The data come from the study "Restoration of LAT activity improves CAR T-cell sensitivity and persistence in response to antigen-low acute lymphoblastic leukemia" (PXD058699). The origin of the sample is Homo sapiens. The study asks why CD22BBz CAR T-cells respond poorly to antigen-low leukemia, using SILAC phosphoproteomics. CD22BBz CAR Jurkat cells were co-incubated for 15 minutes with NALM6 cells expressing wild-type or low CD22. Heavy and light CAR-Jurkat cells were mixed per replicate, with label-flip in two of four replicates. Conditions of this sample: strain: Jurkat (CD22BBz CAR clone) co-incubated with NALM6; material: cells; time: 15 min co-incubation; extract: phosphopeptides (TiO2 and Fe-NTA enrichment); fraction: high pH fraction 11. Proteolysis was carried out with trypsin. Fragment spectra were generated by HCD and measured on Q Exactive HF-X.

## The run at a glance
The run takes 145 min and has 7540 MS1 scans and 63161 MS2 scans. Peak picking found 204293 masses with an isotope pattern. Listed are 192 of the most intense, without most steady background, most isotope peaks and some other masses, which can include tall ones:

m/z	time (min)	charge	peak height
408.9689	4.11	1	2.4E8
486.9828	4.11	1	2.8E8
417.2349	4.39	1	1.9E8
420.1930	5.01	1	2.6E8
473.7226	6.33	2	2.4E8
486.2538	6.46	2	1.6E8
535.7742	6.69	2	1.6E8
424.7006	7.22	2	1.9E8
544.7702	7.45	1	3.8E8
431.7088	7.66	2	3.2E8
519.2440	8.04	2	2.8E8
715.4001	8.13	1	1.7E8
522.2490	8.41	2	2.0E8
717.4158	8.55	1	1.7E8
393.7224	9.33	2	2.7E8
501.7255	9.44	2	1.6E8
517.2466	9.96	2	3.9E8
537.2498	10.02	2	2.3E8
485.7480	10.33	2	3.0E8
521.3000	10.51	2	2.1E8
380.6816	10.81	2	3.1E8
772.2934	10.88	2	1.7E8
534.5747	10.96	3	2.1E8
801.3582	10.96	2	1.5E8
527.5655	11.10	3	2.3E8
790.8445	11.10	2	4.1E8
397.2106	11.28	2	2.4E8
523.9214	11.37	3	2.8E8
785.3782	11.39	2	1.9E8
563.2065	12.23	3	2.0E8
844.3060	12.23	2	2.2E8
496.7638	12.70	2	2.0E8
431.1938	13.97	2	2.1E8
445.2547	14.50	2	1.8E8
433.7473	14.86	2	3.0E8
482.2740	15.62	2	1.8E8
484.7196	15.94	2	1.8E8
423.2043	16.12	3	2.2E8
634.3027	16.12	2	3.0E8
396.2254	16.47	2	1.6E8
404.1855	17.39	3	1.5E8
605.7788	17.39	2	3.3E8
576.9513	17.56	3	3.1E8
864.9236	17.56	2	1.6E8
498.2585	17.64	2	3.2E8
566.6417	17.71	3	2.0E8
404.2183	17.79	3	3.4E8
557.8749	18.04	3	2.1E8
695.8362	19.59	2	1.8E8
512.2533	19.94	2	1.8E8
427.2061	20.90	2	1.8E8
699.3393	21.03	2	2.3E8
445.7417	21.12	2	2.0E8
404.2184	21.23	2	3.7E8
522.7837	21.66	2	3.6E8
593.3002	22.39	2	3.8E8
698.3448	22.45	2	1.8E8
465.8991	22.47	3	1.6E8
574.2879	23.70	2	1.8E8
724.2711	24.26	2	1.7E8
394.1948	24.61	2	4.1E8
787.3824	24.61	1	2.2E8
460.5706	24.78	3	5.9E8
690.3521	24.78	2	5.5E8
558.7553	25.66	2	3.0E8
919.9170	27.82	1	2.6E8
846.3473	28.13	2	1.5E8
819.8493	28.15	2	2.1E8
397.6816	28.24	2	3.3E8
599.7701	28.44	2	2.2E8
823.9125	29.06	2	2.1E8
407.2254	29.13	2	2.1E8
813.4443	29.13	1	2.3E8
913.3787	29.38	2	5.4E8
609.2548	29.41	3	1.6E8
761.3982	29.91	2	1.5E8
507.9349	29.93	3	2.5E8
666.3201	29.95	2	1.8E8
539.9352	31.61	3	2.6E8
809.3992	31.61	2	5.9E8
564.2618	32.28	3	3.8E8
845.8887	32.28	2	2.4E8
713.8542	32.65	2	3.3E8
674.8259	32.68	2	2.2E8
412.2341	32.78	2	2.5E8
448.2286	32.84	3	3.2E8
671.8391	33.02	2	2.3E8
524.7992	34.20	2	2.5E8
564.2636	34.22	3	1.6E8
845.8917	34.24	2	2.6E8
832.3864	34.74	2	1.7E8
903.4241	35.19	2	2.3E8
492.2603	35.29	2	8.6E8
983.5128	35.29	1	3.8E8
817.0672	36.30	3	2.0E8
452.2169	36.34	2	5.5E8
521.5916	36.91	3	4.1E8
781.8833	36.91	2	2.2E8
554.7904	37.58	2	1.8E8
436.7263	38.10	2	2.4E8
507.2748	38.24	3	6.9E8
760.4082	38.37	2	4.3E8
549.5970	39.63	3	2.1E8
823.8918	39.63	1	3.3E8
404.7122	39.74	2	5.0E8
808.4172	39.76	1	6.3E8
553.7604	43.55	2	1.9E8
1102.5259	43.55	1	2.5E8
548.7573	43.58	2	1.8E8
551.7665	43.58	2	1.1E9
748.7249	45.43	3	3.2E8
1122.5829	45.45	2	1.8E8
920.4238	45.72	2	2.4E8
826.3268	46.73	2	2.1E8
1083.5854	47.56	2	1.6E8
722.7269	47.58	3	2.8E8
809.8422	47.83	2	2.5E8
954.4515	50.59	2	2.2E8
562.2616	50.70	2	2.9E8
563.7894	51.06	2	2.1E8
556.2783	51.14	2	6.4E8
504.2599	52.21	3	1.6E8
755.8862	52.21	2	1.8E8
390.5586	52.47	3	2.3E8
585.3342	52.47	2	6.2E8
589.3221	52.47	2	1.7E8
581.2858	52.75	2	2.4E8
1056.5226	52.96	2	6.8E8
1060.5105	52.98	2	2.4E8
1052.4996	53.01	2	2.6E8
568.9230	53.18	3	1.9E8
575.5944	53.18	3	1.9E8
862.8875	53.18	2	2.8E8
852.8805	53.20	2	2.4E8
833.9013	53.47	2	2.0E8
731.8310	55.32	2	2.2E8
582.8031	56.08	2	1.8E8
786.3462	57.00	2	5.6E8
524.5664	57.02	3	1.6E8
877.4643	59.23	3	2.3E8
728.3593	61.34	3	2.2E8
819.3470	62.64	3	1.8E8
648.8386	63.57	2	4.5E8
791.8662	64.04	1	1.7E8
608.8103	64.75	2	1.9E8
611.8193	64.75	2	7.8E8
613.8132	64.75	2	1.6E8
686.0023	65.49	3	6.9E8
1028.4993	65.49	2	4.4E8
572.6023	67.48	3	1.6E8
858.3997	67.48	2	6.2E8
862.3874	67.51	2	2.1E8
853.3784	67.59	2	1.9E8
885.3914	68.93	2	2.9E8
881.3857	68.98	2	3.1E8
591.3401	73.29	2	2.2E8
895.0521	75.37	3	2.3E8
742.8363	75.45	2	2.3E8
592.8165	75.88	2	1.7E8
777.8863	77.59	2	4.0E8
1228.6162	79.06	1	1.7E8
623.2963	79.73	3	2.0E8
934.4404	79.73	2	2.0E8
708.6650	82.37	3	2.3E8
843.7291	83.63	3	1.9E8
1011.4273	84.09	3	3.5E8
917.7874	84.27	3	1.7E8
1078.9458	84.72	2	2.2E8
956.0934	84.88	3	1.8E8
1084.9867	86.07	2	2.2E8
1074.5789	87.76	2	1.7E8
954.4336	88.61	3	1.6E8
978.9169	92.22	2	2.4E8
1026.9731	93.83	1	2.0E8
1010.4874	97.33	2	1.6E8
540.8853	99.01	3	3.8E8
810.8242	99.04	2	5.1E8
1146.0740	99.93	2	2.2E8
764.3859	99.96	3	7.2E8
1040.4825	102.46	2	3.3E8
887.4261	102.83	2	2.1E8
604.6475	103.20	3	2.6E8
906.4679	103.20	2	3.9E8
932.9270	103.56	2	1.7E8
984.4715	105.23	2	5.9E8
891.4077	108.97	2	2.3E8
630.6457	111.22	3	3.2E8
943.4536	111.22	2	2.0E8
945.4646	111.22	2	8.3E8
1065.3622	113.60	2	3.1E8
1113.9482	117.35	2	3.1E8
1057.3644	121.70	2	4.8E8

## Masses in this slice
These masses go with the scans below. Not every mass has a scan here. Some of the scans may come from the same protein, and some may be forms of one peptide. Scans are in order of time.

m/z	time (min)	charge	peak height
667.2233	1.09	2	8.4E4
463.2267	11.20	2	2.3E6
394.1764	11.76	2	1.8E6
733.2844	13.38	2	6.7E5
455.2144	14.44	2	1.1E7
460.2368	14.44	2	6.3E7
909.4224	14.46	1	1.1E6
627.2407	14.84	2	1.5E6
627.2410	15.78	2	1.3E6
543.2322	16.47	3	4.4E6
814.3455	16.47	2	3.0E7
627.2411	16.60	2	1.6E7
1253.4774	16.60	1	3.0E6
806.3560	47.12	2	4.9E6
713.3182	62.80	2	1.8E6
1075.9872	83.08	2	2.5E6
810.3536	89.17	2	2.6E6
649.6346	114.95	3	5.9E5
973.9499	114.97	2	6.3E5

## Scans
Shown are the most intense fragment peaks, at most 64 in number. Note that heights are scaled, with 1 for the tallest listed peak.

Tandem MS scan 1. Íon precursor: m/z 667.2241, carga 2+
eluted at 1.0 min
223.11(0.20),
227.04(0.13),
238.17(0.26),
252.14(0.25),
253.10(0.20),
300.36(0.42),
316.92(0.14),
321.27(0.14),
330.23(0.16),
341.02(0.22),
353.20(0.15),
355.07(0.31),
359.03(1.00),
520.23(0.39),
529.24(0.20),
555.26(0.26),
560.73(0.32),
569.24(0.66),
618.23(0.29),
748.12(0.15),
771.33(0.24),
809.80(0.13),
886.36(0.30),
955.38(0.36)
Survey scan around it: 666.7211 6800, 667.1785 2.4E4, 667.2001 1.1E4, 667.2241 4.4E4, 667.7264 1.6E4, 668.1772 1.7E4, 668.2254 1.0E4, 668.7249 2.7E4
Match: S(+79.97)LS(+79.97)DSESDDSK(+4.03)
Match confidence: firm, 99%
From: Chromobox protein homolog 3 (CBX3, Q13185)
Fragment ions: 238.17 y2, 353.20 y3, 555.26 y5, 771.33 y7, 886.36 y8, 955.38 y9-H3PO4, 253.10 a2, 618.23 parent-H3PO4++

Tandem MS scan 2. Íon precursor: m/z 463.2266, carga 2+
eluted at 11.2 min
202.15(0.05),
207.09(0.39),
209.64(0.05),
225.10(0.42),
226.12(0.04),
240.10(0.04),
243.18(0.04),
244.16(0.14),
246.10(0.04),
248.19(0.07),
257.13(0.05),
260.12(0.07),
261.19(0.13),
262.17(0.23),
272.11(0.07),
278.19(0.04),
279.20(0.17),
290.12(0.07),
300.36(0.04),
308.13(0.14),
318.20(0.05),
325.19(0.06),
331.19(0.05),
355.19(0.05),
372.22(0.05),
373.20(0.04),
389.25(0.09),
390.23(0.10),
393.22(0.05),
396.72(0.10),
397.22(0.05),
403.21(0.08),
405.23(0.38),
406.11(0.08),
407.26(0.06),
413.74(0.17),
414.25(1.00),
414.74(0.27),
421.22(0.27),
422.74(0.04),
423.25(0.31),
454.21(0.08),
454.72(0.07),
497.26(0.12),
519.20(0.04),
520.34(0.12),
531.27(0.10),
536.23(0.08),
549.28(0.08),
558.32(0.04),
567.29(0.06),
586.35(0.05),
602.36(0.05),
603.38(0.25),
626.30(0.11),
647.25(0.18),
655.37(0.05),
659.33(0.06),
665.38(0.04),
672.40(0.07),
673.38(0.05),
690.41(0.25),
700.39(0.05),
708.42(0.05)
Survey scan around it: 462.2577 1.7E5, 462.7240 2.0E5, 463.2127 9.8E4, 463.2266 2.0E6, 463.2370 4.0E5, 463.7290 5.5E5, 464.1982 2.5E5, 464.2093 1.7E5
Match: HST(+79.97)IQQK(+4.03)
Match confidence: good, 90%
Runners-up: HS(+79.97)TIQQK(+4.03) (speculative, 10%)
Localization is not certain.
From: Arf-GAP with coiled-coil, ANK repeat and PH domain-containing protein 2 (ACAP2, Q15057)
Fragment ions (first sequence): 279.20 y2, 407.26 y3, 520.34 y4, 225.10 b2, 406.11 b3, 519.20 b4, 647.25 b5, 261.19 y2-H2O, 262.17 y2-NH3, 389.25 y3-H2O, 390.23 y3-NH3, 603.38 y5-H3PO4, 690.41 y6-H3PO4, 207.09 b2-H2O, 308.13 b3-H3PO4, 421.22 b4-H3PO4, 549.28 b5-H3PO4

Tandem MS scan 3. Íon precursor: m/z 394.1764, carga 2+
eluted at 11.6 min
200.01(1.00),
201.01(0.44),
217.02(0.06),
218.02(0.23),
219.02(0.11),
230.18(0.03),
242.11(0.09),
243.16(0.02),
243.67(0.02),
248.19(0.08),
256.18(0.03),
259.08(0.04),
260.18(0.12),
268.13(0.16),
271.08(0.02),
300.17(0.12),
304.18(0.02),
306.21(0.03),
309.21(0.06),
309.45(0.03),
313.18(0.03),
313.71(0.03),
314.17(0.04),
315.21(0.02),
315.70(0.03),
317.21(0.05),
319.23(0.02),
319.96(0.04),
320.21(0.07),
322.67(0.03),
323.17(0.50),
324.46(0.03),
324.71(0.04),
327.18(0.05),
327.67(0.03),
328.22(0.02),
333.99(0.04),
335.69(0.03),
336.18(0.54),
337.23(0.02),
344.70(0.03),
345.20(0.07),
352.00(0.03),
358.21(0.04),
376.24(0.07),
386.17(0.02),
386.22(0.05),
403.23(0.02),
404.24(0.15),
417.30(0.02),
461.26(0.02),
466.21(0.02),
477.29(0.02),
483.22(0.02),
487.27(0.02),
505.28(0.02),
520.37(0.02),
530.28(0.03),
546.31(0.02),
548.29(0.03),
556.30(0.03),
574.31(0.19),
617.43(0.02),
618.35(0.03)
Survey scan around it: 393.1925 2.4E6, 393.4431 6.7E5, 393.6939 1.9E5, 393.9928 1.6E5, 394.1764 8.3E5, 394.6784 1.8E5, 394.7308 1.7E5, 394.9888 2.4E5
Match: R(+6.02)PGSTS(+79.97)P
Match confidence: fair, 75%
Runners-up: another sequence or form (speculative, 25%)
From: WD repeat-containing protein 74 (WDR74, Q6RFH5) (or a close relative), if the peptide is right
Fragment ions: 260.18 b2, 317.21 b3, 404.24 b4, 505.28 b5, 300.17 b3-NH3, 386.22 b4-H2O, 487.27 b5-H2O, 574.31 b6-H3PO4, 477.29 a5

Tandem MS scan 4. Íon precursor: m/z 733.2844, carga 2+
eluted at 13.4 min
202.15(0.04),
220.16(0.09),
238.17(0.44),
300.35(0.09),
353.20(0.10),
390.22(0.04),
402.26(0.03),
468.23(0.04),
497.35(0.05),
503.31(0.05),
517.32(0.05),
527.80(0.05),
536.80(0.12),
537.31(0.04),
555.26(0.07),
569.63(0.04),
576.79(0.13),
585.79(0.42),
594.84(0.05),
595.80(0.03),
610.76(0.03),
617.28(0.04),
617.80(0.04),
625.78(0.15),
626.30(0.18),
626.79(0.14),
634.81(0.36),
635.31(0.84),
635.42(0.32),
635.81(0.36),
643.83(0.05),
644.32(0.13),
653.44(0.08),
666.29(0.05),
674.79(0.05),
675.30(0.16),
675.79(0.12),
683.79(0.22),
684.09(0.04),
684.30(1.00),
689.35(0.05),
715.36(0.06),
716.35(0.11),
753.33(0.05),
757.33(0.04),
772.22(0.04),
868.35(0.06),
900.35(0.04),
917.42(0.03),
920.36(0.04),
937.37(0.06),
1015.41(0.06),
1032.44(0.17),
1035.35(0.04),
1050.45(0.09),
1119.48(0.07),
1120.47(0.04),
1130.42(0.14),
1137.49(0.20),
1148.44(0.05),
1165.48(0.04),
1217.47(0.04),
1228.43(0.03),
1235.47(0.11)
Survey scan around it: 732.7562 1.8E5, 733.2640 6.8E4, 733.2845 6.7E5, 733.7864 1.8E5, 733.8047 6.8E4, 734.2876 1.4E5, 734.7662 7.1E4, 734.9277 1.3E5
Against scan 1, the neutral mass is about 132.12 Da heavier. Shared peaks include scan 1's y2, y3 and y5.
Match: K(+4.03)SLS(+79.97)DS(+79.97)ESDDSK(+4.03)
Match confidence: fair, 80%
Runners-up: K(+4.03)S(+79.97)LSDS(+79.97)ESDDSK(+4.03) (speculative, 15%)
Localization is not certain.
From: Chromobox protein homolog 3 (CBX3, Q13185)
Fragment ions (first sequence): 238.17 y2, 353.20 y3, 468.23 y4, 555.26 y5, 684.30 y6, 220.16 b2, 666.29 y6-H2O, 753.33 y7-H3PO4, 868.35 y8-H3PO4, 1035.35 y9-H3PO4, 1148.44 y10-H3PO4, 1235.47 y11-H3PO4, 202.15 b2-H2O, 402.26 b4-H3PO4, 1015.41 b9-H3PO4, 1130.42 b10-H3PO4, 1217.47 b11-H3PO4

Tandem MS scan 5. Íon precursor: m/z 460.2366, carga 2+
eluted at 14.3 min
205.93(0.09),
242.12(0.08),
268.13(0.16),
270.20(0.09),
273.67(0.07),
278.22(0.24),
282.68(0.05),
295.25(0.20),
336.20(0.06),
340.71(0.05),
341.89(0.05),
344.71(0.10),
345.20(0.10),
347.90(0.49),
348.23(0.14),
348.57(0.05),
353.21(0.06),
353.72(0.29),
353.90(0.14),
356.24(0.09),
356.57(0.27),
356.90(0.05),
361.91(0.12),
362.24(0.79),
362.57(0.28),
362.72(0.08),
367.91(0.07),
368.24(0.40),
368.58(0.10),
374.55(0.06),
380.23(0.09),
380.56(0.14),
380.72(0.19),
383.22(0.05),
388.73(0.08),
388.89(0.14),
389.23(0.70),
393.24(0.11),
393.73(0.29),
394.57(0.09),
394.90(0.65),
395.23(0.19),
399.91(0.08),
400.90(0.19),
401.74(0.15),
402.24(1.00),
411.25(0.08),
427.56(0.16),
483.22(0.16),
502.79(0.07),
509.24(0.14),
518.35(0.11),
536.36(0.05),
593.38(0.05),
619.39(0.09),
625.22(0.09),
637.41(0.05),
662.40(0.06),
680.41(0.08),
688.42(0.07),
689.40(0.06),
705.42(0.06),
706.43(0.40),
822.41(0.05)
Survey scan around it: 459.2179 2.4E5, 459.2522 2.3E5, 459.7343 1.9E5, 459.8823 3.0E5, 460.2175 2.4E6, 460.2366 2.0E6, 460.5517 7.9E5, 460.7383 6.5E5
Match: K(+4.03)R(+6.02)PGSTS(+79.97)P
Match confidence: fair, 75%
Runners-up: another sequence or form (speculative, 25%)
From: WD repeat-containing protein 74 (WDR74, Q6RFH5), if the peptide is right
Fragment ions: 625.22 y6, 295.25 b2, 536.36 b5, 637.41 b6, 278.22 b2-NH3, 518.35 b5-H2O, 619.39 b6-H2O, 706.43 b7-H3PO4, 353.72 b7-H3PO4++, 411.25 parent-H3PO4++

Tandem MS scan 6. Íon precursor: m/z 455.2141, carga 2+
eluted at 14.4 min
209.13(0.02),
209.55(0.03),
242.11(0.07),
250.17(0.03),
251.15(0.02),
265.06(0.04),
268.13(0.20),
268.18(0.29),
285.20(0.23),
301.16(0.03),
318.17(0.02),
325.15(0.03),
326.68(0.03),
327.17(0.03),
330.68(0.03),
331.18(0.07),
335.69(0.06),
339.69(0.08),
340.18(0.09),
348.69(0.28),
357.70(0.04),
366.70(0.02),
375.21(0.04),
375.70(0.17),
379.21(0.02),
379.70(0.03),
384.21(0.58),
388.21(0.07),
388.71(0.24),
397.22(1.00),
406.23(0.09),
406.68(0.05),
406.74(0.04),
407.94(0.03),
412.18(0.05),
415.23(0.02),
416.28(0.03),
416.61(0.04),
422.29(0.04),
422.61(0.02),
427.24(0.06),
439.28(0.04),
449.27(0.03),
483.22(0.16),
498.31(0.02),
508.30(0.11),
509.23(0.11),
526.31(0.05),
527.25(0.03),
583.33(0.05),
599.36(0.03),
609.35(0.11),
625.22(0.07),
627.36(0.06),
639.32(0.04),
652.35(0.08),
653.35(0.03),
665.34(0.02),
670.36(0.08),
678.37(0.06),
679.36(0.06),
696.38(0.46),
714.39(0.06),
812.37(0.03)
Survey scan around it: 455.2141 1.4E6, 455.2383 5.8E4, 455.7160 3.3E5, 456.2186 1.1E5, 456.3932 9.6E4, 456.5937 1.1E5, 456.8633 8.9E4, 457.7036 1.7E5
Match: KRPGSTS(+79.97)P
Match confidence: firm, 99%
From: WD repeat-containing protein 74 (WDR74, Q6RFH5)
Fragment ions: 625.22 y6, 285.20 b2, 439.28 b4, 526.31 b5, 627.36 b6, 265.06 y2-H2O, 527.25 y6-H3PO4, 268.18 b2-NH3, 508.30 b5-H2O, 609.35 b6-H2O, 696.38 b7-H3PO4, 348.69 b7-H3PO4++, 498.31 a5, 599.36 a6, 406.23 parent-H3PO4++, 242.11 internal PGS

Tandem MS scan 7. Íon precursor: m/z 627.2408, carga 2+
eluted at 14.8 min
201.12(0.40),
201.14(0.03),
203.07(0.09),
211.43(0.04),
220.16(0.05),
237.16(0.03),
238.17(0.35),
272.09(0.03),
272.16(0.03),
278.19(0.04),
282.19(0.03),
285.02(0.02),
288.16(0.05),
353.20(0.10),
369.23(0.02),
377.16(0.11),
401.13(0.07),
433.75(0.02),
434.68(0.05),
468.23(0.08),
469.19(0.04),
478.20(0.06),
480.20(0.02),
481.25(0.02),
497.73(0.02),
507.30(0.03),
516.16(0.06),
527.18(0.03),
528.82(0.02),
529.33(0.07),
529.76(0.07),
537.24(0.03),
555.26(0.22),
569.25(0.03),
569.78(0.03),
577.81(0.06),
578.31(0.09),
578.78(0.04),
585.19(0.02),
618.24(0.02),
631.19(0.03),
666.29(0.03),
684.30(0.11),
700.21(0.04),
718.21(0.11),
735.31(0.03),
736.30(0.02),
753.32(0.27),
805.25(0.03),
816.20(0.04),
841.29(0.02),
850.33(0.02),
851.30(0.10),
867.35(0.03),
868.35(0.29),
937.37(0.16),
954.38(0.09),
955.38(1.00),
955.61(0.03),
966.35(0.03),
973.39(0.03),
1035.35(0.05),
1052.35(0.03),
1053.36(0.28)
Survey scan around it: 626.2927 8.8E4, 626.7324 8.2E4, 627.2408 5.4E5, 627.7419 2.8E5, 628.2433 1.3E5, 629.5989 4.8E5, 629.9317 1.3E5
Against scan 1, this peptide measures about 79.97 Da lighter. Recurring here: scan 1's y2, y3 and y5.
Match: SLSDS(+79.97)ESDDSK(+4.03)
Match confidence: firm, 99%
From: Chromobox protein homolog 3 (CBX3, Q13185)
Fragment ions: 238.17 y2, 353.20 y3, 468.23 y4, 555.26 y5, 684.30 y6, 851.30 y7, 1053.36 y9, 527.18 y9++, 201.12 b2, 288.16 b3, 220.16 y2-H2O, 537.24 y5-H2O, 666.29 y6-H2O, 753.32 y7-H3PO4, 377.16 y7-H3PO4++, 868.35 y8-H3PO4, 434.68 y8-H3PO4++, 955.38 y9-H3PO4, 1035.35 y9-H2O, 478.20 y9-H3PO4++, 203.07 internal SD

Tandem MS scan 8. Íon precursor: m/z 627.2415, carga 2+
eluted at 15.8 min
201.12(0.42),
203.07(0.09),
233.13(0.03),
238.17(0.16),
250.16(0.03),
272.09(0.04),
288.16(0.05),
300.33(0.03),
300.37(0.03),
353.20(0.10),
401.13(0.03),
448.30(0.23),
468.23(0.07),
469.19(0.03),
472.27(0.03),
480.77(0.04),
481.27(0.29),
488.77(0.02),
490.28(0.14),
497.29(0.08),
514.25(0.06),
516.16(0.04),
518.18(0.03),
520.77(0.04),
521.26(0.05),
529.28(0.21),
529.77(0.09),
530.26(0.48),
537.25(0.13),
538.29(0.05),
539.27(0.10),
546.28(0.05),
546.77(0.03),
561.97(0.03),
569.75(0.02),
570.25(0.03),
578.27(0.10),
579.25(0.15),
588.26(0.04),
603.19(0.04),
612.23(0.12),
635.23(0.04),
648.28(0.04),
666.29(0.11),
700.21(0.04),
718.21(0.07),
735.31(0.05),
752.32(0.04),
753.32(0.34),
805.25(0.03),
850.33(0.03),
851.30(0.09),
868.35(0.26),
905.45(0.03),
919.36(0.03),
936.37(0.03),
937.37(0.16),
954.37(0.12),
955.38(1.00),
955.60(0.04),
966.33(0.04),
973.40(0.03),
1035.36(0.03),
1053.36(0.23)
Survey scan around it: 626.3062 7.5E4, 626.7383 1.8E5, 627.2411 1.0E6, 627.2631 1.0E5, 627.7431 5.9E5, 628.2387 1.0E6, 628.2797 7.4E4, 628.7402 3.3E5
Same precursor as scan 7. A modification may sit on another residue here, which would move the fragments between the two sites. Shared peaks include that scan's b2, b3, y2, y3, y4, y7 and y9.
Match: SLSDSES(+79.97)DDSK(+4.03)
Match confidence: good, 95%
From: Chromobox protein homolog 3 (CBX3, Q13185)
Fragment ions: 238.17 y2, 353.20 y3, 468.23 y4, 635.23 y5, 851.30 y7, 966.33 y8, 1053.36 y9, 201.12 b2, 288.16 b3, 537.25 y5-H3PO4, 666.29 y6-H3PO4, 753.32 y7-H3PO4, 868.35 y8-H3PO4, 955.38 y9-H3PO4, 1035.36 y9-H2O, 518.18 y9-H2O++, 203.07 internal SD

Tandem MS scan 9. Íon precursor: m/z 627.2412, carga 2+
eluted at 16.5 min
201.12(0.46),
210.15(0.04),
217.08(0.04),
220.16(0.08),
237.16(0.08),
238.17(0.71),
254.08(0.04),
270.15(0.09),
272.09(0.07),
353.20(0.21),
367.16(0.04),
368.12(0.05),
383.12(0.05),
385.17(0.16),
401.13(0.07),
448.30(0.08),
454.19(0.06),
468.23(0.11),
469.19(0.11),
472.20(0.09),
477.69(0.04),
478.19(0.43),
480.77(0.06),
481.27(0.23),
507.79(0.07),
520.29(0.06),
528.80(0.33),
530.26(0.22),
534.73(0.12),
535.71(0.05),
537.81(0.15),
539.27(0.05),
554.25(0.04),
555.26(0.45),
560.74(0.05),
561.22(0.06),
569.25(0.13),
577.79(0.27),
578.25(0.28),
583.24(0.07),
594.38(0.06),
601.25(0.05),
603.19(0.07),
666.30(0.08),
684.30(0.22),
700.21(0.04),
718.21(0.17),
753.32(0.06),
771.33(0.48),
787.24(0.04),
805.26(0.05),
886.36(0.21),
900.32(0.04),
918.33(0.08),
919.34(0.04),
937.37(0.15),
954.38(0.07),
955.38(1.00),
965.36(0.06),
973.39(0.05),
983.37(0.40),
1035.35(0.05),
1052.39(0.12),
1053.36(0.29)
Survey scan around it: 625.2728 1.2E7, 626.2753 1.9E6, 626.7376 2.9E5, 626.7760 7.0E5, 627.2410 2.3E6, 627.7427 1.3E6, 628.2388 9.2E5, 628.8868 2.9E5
The same precursor as scan 8. A modification may sit on another residue here, which would move the fragments between the two sites. Shared peaks include that scan's b2, y2, y3, y4 and y9.
Match: SLS(+79.97)DSESDDSK(+4.03)
Match confidence: firm, 99%
From: Chromobox protein homolog 3 (CBX3, Q13185)
Fragment ions: 238.17 y2, 353.20 y3, 468.23 y4, 555.26 y5, 684.30 y6, 771.33 y7, 886.36 y8, 1053.36 y9, 201.12 b2, 368.12 b3, 220.16 y2-H2O, 753.32 y7-H2O, 955.38 y9-H3PO4, 1035.35 y9-H2O, 478.19 y9-H3PO4++, 534.73 y10-H3PO4++, 270.15 b3-H3PO4, 385.17 b4-H3PO4, 472.20 b5-H3PO4, 601.25 b6-H3PO4, 918.33 b9-H3PO4, 578.25 parent-H3PO4++, 217.08 internal SE

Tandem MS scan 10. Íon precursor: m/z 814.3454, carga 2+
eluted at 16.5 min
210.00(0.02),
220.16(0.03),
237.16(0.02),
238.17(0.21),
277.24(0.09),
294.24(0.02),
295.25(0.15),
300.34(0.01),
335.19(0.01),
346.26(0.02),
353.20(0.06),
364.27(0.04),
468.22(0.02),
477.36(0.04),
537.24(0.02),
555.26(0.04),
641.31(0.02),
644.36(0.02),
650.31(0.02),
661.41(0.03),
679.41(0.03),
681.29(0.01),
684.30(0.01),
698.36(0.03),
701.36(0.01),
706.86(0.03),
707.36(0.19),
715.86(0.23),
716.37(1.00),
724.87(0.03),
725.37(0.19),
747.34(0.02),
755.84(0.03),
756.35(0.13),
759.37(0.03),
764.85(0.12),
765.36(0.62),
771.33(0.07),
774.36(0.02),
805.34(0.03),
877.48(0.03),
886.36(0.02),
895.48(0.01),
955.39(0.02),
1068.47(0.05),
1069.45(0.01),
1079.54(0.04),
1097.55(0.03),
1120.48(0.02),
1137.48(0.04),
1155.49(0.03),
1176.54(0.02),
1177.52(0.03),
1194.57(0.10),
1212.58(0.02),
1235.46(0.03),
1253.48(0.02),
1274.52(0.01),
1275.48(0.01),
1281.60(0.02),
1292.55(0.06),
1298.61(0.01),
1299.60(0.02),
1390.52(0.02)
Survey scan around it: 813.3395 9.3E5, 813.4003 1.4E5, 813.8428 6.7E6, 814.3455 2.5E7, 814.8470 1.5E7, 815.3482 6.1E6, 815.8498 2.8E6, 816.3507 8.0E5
Compared with scan 1, this peptide measures about 294.24 Da heavier. The peaks in common include scan 1's y2, y3, y5, y7 and y8.
Match: R(+6.02)K(+4.03)S(+79.97)LS(+79.97)DSESDDSK(+4.03)
Match confidence: firm, 99%
From: Chromobox protein homolog 3 (CBX3, Q13185)
Fragment ions: 238.17 y2, 353.20 y3, 468.22 y4, 555.26 y5, 684.30 y6, 771.33 y7, 886.36 y8, 295.25 b2, 1275.48 b10, 1390.52 b11, 220.16 y2-H2O, 335.19 y3-H2O, 537.24 y5-H2O, 955.39 y9-H3PO4, 1068.47 y10-H3PO4, 1235.46 y11-H3PO4, 277.24 b2-H2O, 364.27 b3-H3PO4, 477.36 b4-H3PO4, 644.36 b5-H3PO4, 759.37 b6-H3PO4, 1177.52 b10-H3PO4, 1292.55 b11-H3PO4, 765.36 parent-H3PO4++, 805.34 parent-H2O++

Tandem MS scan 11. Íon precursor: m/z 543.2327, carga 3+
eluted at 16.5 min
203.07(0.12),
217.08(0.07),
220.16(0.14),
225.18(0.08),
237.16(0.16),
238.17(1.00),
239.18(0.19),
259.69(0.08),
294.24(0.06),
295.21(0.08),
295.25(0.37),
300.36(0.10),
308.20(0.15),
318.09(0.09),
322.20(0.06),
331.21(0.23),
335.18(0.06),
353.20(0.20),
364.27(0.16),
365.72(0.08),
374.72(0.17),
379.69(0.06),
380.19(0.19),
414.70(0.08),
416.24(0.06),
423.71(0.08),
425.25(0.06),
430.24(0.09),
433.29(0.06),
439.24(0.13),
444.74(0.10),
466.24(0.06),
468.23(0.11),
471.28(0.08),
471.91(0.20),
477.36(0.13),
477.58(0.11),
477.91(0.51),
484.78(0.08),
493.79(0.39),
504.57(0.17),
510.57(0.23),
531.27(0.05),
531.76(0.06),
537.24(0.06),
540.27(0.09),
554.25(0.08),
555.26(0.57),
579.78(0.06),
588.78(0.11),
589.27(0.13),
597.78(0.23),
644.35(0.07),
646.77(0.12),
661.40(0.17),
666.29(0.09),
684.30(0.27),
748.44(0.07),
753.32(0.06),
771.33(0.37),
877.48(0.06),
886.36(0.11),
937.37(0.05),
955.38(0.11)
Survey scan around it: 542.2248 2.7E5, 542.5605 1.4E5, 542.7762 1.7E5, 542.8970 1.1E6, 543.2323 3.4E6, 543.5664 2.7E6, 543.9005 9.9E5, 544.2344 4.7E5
The same neutral mass as scan 10, in a different charge state and at about the same time. Recurring here: that scan's b2, y2, y3, y4, y5, y6, y7 and y8.
Match: R(+6.02)K(+4.03)S(+79.97)LS(+79.97)DSESDDSK(+4.03)
Match confidence: firm, 99%
From: Chromobox protein homolog 3 (CBX3, Q13185)
Fragment ions: 238.17 y2, 353.20 y3, 468.23 y4, 555.26 y5, 684.30 y6, 771.33 y7, 886.36 y8, 295.25 b2, 220.16 y2-H2O, 335.18 y3-H2O, 537.24 y5-H2O, 666.29 y6-H2O, 753.32 y7-H2O, 955.38 y9-H3PO4, 364.27 b3-H3PO4, 477.36 b4-H3PO4, 239.18 b4-H3PO4++, 644.35 b5-H3PO4, 380.19 b6-H3PO4++, 423.71 b7-H3PO4++, 646.77 b11-H3PO4++, 510.57 parent-H3PO4+++, 203.07 internal DS, 217.08 internal SE, 318.09 internal SDD

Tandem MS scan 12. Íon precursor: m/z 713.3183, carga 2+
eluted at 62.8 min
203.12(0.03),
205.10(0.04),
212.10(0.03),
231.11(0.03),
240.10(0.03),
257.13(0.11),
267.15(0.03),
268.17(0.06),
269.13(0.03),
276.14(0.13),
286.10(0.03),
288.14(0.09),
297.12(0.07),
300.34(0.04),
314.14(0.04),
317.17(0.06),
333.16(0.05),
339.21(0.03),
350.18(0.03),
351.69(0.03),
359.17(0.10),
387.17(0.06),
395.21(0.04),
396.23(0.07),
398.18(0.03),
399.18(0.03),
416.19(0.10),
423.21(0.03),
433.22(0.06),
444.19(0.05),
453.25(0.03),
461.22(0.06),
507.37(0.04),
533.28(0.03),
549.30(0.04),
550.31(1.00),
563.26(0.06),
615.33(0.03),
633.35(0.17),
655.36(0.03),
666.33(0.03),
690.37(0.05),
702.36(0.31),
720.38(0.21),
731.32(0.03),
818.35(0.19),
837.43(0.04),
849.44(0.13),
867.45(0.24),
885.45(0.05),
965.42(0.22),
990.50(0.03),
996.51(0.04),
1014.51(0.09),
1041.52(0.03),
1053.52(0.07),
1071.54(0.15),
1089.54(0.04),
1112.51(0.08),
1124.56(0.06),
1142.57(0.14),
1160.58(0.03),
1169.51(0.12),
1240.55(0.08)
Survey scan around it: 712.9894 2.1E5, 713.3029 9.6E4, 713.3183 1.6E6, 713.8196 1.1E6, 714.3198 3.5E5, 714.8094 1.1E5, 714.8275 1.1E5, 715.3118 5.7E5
Match: GQAGFFST(+79.97)PGGASR(+6.02)
Match confidence: firm, 99%
From: Exocyst complex component 8 (EXOC8, Q8IYI6)
Fragment ions: 268.17 y2, 339.21 y3, 396.23 y4, 453.25 y5, 550.31 y6, 731.32 y7, 818.35 y8, 965.42 y9, 1169.51 y11, 1240.55 y12, 257.13 b3, 314.14 b4, 461.22 b5, 533.28 y6-NH3, 633.35 y7-H3PO4, 317.17 y7-H3PO4++, 720.38 y8-H3PO4, 867.45 y9-H3PO4, 1014.51 y10-H3PO4, 1071.54 y11-H3PO4, 1142.57 y12-H3PO4, 240.10 b3-NH3, 297.12 b4-NH3, 444.19 b5-NH3, 433.22 a5, 205.10 internal GF, 212.10 internal PGG, 276.14 internal AGF, 423.21 internal AGFF

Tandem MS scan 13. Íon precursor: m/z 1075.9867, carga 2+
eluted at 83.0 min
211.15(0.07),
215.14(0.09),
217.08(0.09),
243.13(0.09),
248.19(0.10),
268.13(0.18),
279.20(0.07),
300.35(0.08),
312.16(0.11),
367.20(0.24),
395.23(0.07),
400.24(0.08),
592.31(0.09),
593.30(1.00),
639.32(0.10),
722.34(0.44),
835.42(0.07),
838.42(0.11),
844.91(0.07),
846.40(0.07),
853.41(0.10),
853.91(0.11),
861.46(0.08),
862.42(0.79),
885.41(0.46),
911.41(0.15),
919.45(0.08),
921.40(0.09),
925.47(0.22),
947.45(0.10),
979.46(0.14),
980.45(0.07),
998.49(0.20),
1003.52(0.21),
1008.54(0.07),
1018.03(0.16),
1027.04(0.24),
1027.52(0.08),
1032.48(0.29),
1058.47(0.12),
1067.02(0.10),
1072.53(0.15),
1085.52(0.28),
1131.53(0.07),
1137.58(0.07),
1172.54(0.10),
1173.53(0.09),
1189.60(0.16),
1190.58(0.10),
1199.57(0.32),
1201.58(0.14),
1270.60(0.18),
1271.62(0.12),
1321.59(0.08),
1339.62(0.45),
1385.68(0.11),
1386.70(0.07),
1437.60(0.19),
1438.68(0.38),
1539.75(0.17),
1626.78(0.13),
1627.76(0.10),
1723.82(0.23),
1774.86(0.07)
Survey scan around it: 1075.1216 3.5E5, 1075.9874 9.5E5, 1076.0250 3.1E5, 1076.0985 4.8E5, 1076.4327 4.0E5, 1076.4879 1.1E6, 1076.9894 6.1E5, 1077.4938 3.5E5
Match: ESLPSTVS(+79.97)ANSLYEPEGER(+6.02)
Match confidence: firm, 99%
From: Arf-GAP with coiled-coil, ANK repeat and PH domain-containing protein 2 (ACAP2, Q15057)
Fragment ions: 367.20 y3, 593.30 y5, 722.34 y6, 885.41 y7, 998.49 y8, 1085.52 y9, 1199.57 y10, 1270.60 y11, 1437.60 y12, 911.41 y16++, 217.08 b2, 1339.62 y12-H3PO4, 1438.68 y13-H3PO4, 1539.75 y14-H3PO4, 1626.78 y15-H3PO4, 1723.82 y16-H3PO4, 862.42 y16-H3PO4++, 312.16 b3-H2O, 211.15 internal LP

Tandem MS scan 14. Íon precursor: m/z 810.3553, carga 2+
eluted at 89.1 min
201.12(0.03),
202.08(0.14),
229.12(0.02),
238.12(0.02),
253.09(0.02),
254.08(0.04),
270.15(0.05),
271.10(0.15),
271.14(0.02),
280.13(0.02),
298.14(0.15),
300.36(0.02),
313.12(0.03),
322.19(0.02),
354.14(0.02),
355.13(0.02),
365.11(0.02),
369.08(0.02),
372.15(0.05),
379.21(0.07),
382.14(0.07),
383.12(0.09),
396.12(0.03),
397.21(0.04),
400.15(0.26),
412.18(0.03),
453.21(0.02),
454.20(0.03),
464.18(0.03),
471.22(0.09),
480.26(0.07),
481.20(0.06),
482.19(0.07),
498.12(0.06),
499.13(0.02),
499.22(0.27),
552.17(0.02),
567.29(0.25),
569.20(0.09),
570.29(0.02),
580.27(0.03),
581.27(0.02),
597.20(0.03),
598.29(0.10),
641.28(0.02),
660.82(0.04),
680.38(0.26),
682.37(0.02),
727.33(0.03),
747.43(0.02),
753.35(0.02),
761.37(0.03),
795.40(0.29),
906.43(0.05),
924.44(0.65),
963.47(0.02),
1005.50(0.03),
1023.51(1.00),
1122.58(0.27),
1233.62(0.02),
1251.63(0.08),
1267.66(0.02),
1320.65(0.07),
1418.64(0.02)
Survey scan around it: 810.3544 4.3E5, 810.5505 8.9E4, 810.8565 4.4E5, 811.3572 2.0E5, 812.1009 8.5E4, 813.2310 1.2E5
Match: SNS(+79.97)EVVEDISTGFR
Match confidence: firm, 99%
From: Tyrosine-protein kinase ITK/TSK (ITK, Q08881)
Fragment ions: 322.19 y2, 379.21 y3, 480.26 y4, 567.29 y5, 680.38 y6, 795.40 y7, 924.44 y8, 1023.51 y9, 1122.58 y10, 1251.63 y11, 1418.64 y12, 202.08 b2, 369.08 b3, 498.12 b4, 597.20 b5, 906.43 y8-H2O, 1005.50 y9-H2O, 1233.62 y11-H2O, 1320.65 y12-H3PO4, 660.82 y12-H3PO4++, 271.10 b3-H3PO4, 400.15 b4-H3PO4, 499.22 b5-H3PO4, 598.29 b6-H3PO4, 727.33 b7-H3PO4, 569.20 a5, 761.37 parent-H3PO4++, 201.12 internal IS, 229.12 internal EV, 396.12 internal S(+79.97)EV

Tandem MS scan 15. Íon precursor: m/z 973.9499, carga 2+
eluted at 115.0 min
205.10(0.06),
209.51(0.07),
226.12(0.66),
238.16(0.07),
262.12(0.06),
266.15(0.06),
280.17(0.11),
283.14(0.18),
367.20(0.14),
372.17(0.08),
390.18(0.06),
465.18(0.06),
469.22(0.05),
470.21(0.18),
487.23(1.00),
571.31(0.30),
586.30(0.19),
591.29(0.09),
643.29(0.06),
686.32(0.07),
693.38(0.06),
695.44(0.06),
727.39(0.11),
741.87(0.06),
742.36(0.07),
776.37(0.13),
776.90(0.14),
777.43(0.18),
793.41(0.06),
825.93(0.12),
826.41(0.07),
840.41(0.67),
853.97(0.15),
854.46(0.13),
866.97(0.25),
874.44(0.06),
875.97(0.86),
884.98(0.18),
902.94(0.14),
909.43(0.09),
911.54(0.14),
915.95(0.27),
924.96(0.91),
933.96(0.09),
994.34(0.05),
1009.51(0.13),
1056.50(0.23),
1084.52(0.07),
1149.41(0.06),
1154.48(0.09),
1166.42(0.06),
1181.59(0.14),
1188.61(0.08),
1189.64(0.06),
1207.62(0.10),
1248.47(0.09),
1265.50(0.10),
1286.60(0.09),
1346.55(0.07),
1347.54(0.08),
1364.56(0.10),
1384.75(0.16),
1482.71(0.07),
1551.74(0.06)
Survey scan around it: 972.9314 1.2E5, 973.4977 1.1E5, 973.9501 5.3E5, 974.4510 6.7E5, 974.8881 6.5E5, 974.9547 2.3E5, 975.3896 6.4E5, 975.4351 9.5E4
Match: TPVS(+79.97)PVK(+4.03)FS(+79.97)PGDFWGR(+6.02)
Match confidence: firm, 98%
From: Ribosomal protein S6 kinase beta-1 (RPS6KB1, P23443)
Fragment ions: 238.16 y2, 571.31 y4, 686.32 y5, 840.41 y7, 1154.48 y9, 1286.60 y10, 1482.71 y12, 741.87 y12++, 465.18 b4, 793.41 b7, 909.43 y8-H3PO4, 1056.50 y9-H3PO4, 1188.61 y10-H3PO4, 1384.75 y12-H3PO4, 1551.74 y13-H3PO4, 874.44 y15-H3PO4++, 280.17 b3-H2O, 367.20 b4-H3PO4, 643.29 b6-H2O, 695.44 b7-H3PO4, 776.37 b7-NH3, 1009.51 b9-H3PO4, 924.96 parent-H3PO4++

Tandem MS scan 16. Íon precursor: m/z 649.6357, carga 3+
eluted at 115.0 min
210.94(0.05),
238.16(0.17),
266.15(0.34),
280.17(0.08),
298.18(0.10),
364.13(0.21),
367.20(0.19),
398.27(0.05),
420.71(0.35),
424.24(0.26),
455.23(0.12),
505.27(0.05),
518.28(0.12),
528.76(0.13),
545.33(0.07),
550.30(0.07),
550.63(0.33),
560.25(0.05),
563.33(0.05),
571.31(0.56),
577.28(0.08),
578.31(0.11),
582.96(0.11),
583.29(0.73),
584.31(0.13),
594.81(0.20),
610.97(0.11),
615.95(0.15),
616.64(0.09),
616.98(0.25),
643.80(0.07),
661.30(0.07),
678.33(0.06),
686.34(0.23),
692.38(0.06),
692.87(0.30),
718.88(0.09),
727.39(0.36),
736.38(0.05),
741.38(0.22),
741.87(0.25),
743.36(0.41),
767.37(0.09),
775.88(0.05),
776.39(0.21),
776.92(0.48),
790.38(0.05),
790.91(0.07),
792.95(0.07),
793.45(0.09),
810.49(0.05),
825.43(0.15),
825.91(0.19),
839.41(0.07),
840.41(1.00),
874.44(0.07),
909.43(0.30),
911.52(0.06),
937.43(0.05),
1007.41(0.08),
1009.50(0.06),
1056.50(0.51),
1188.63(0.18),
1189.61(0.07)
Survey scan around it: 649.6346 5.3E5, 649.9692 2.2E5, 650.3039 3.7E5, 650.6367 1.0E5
The same neutral mass as scan 15, in a different charge state and at about the same time. Shared peaks include that scan's y2, y4, y5 and y7.
Match: TPVS(+79.97)PVK(+4.03)FS(+79.97)PGDFWGR(+6.02)
Match confidence: firm, 98%
From: Ribosomal protein S6 kinase beta-1 (RPS6KB1, P23443)
Fragment ions: 238.16 y2, 424.24 y3, 571.31 y4, 686.34 y5, 743.36 y6, 840.41 y7, 420.71 y7++, 1007.41 y8, 643.80 y10++, 615.95 y15+++, 298.18 b3, 661.30 b6, 909.43 y8-H3PO4, 1056.50 y9-H3PO4, 528.76 y9-H3PO4++, 1188.63 y10-H3PO4, 594.81 y10-H3PO4++, 692.87 y12-H3PO4++, 825.91 y14-H3PO4++, 874.44 y15-H3PO4++, 280.17 b3-H2O, 367.20 b4-H3PO4, 776.39 b7-NH3, 1009.50 b9-H3PO4, 616.98 parent-H3PO4+++, 364.13 internal PVS(+79.97), 560.25 internal PVS(+79.97)PV

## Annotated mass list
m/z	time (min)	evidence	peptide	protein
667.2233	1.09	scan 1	S(+79.97)LS(+79.97)DSESDDSK(+4.03)	CBX3
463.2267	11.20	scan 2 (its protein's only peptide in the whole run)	HST(+79.97)IQQK(+4.03) (site uncertain)	ACAP2 (rests on one peptide)
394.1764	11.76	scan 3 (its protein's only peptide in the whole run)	R(+6.02)PGSTS(+79.97)P (uncertain)	WDR74 (or a close relative), if the peptide is right (rests on one peptide)
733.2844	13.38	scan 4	K(+4.03)SLS(+79.97)DS(+79.97)ESDDSK(+4.03) (site uncertain)	CBX3
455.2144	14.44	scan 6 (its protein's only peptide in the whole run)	KRPGSTS(+79.97)P	WDR74 (rests on one peptide)
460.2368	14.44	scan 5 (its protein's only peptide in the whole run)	K(+4.03)R(+6.02)PGSTS(+79.97)P (uncertain)	WDR74, if the peptide is right (rests on one peptide)
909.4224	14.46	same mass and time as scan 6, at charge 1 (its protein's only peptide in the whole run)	KRPGSTS(+79.97)P	WDR74 (rests on one peptide)
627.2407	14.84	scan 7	SLSDS(+79.97)ESDDSK(+4.03)	CBX3
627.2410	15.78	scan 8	SLSDSES(+79.97)DDSK(+4.03)	CBX3
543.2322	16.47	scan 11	R(+6.02)K(+4.03)S(+79.97)LS(+79.97)DSESDDSK(+4.03)	CBX3
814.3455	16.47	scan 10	R(+6.02)K(+4.03)S(+79.97)LS(+79.97)DSESDDSK(+4.03)	CBX3
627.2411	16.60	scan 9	SLS(+79.97)DSESDDSK(+4.03)	CBX3
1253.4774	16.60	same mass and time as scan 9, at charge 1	SLS(+79.97)DSESDDSK(+4.03)	CBX3
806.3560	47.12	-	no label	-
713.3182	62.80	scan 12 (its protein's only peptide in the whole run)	GQAGFFST(+79.97)PGGASR(+6.02)	EXOC8 (rests on one peptide)
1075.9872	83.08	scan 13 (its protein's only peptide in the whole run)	ESLPSTVS(+79.97)ANSLYEPEGER(+6.02)	ACAP2 (rests on one peptide)
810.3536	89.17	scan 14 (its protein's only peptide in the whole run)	SNS(+79.97)EVVEDISTGFR	ITK (rests on one peptide)
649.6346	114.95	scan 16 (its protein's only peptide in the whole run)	TPVS(+79.97)PVK(+4.03)FS(+79.97)PGDFWGR(+6.02)	RPS6KB1 (rests on one peptide)
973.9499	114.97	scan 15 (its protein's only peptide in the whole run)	TPVS(+79.97)PVK(+4.03)FS(+79.97)PGDFWGR(+6.02)	RPS6KB1 (rests on one peptide)

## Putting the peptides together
- Scans 1, 4, 7, 8, 9, 10 and 11: 3 peptides of Chromobox protein homolog 3 (CBX3, Q13185). These scans cover residues 91-103 of its 183 residues.
- Scans 2 and 13: 2 peptides of Arf-GAP with coiled-coil, ANK repeat and PH domain-containing protein 2 (ACAP2, Q15057). These scans cover residues 242-248 and 574-592 of its 778 residues.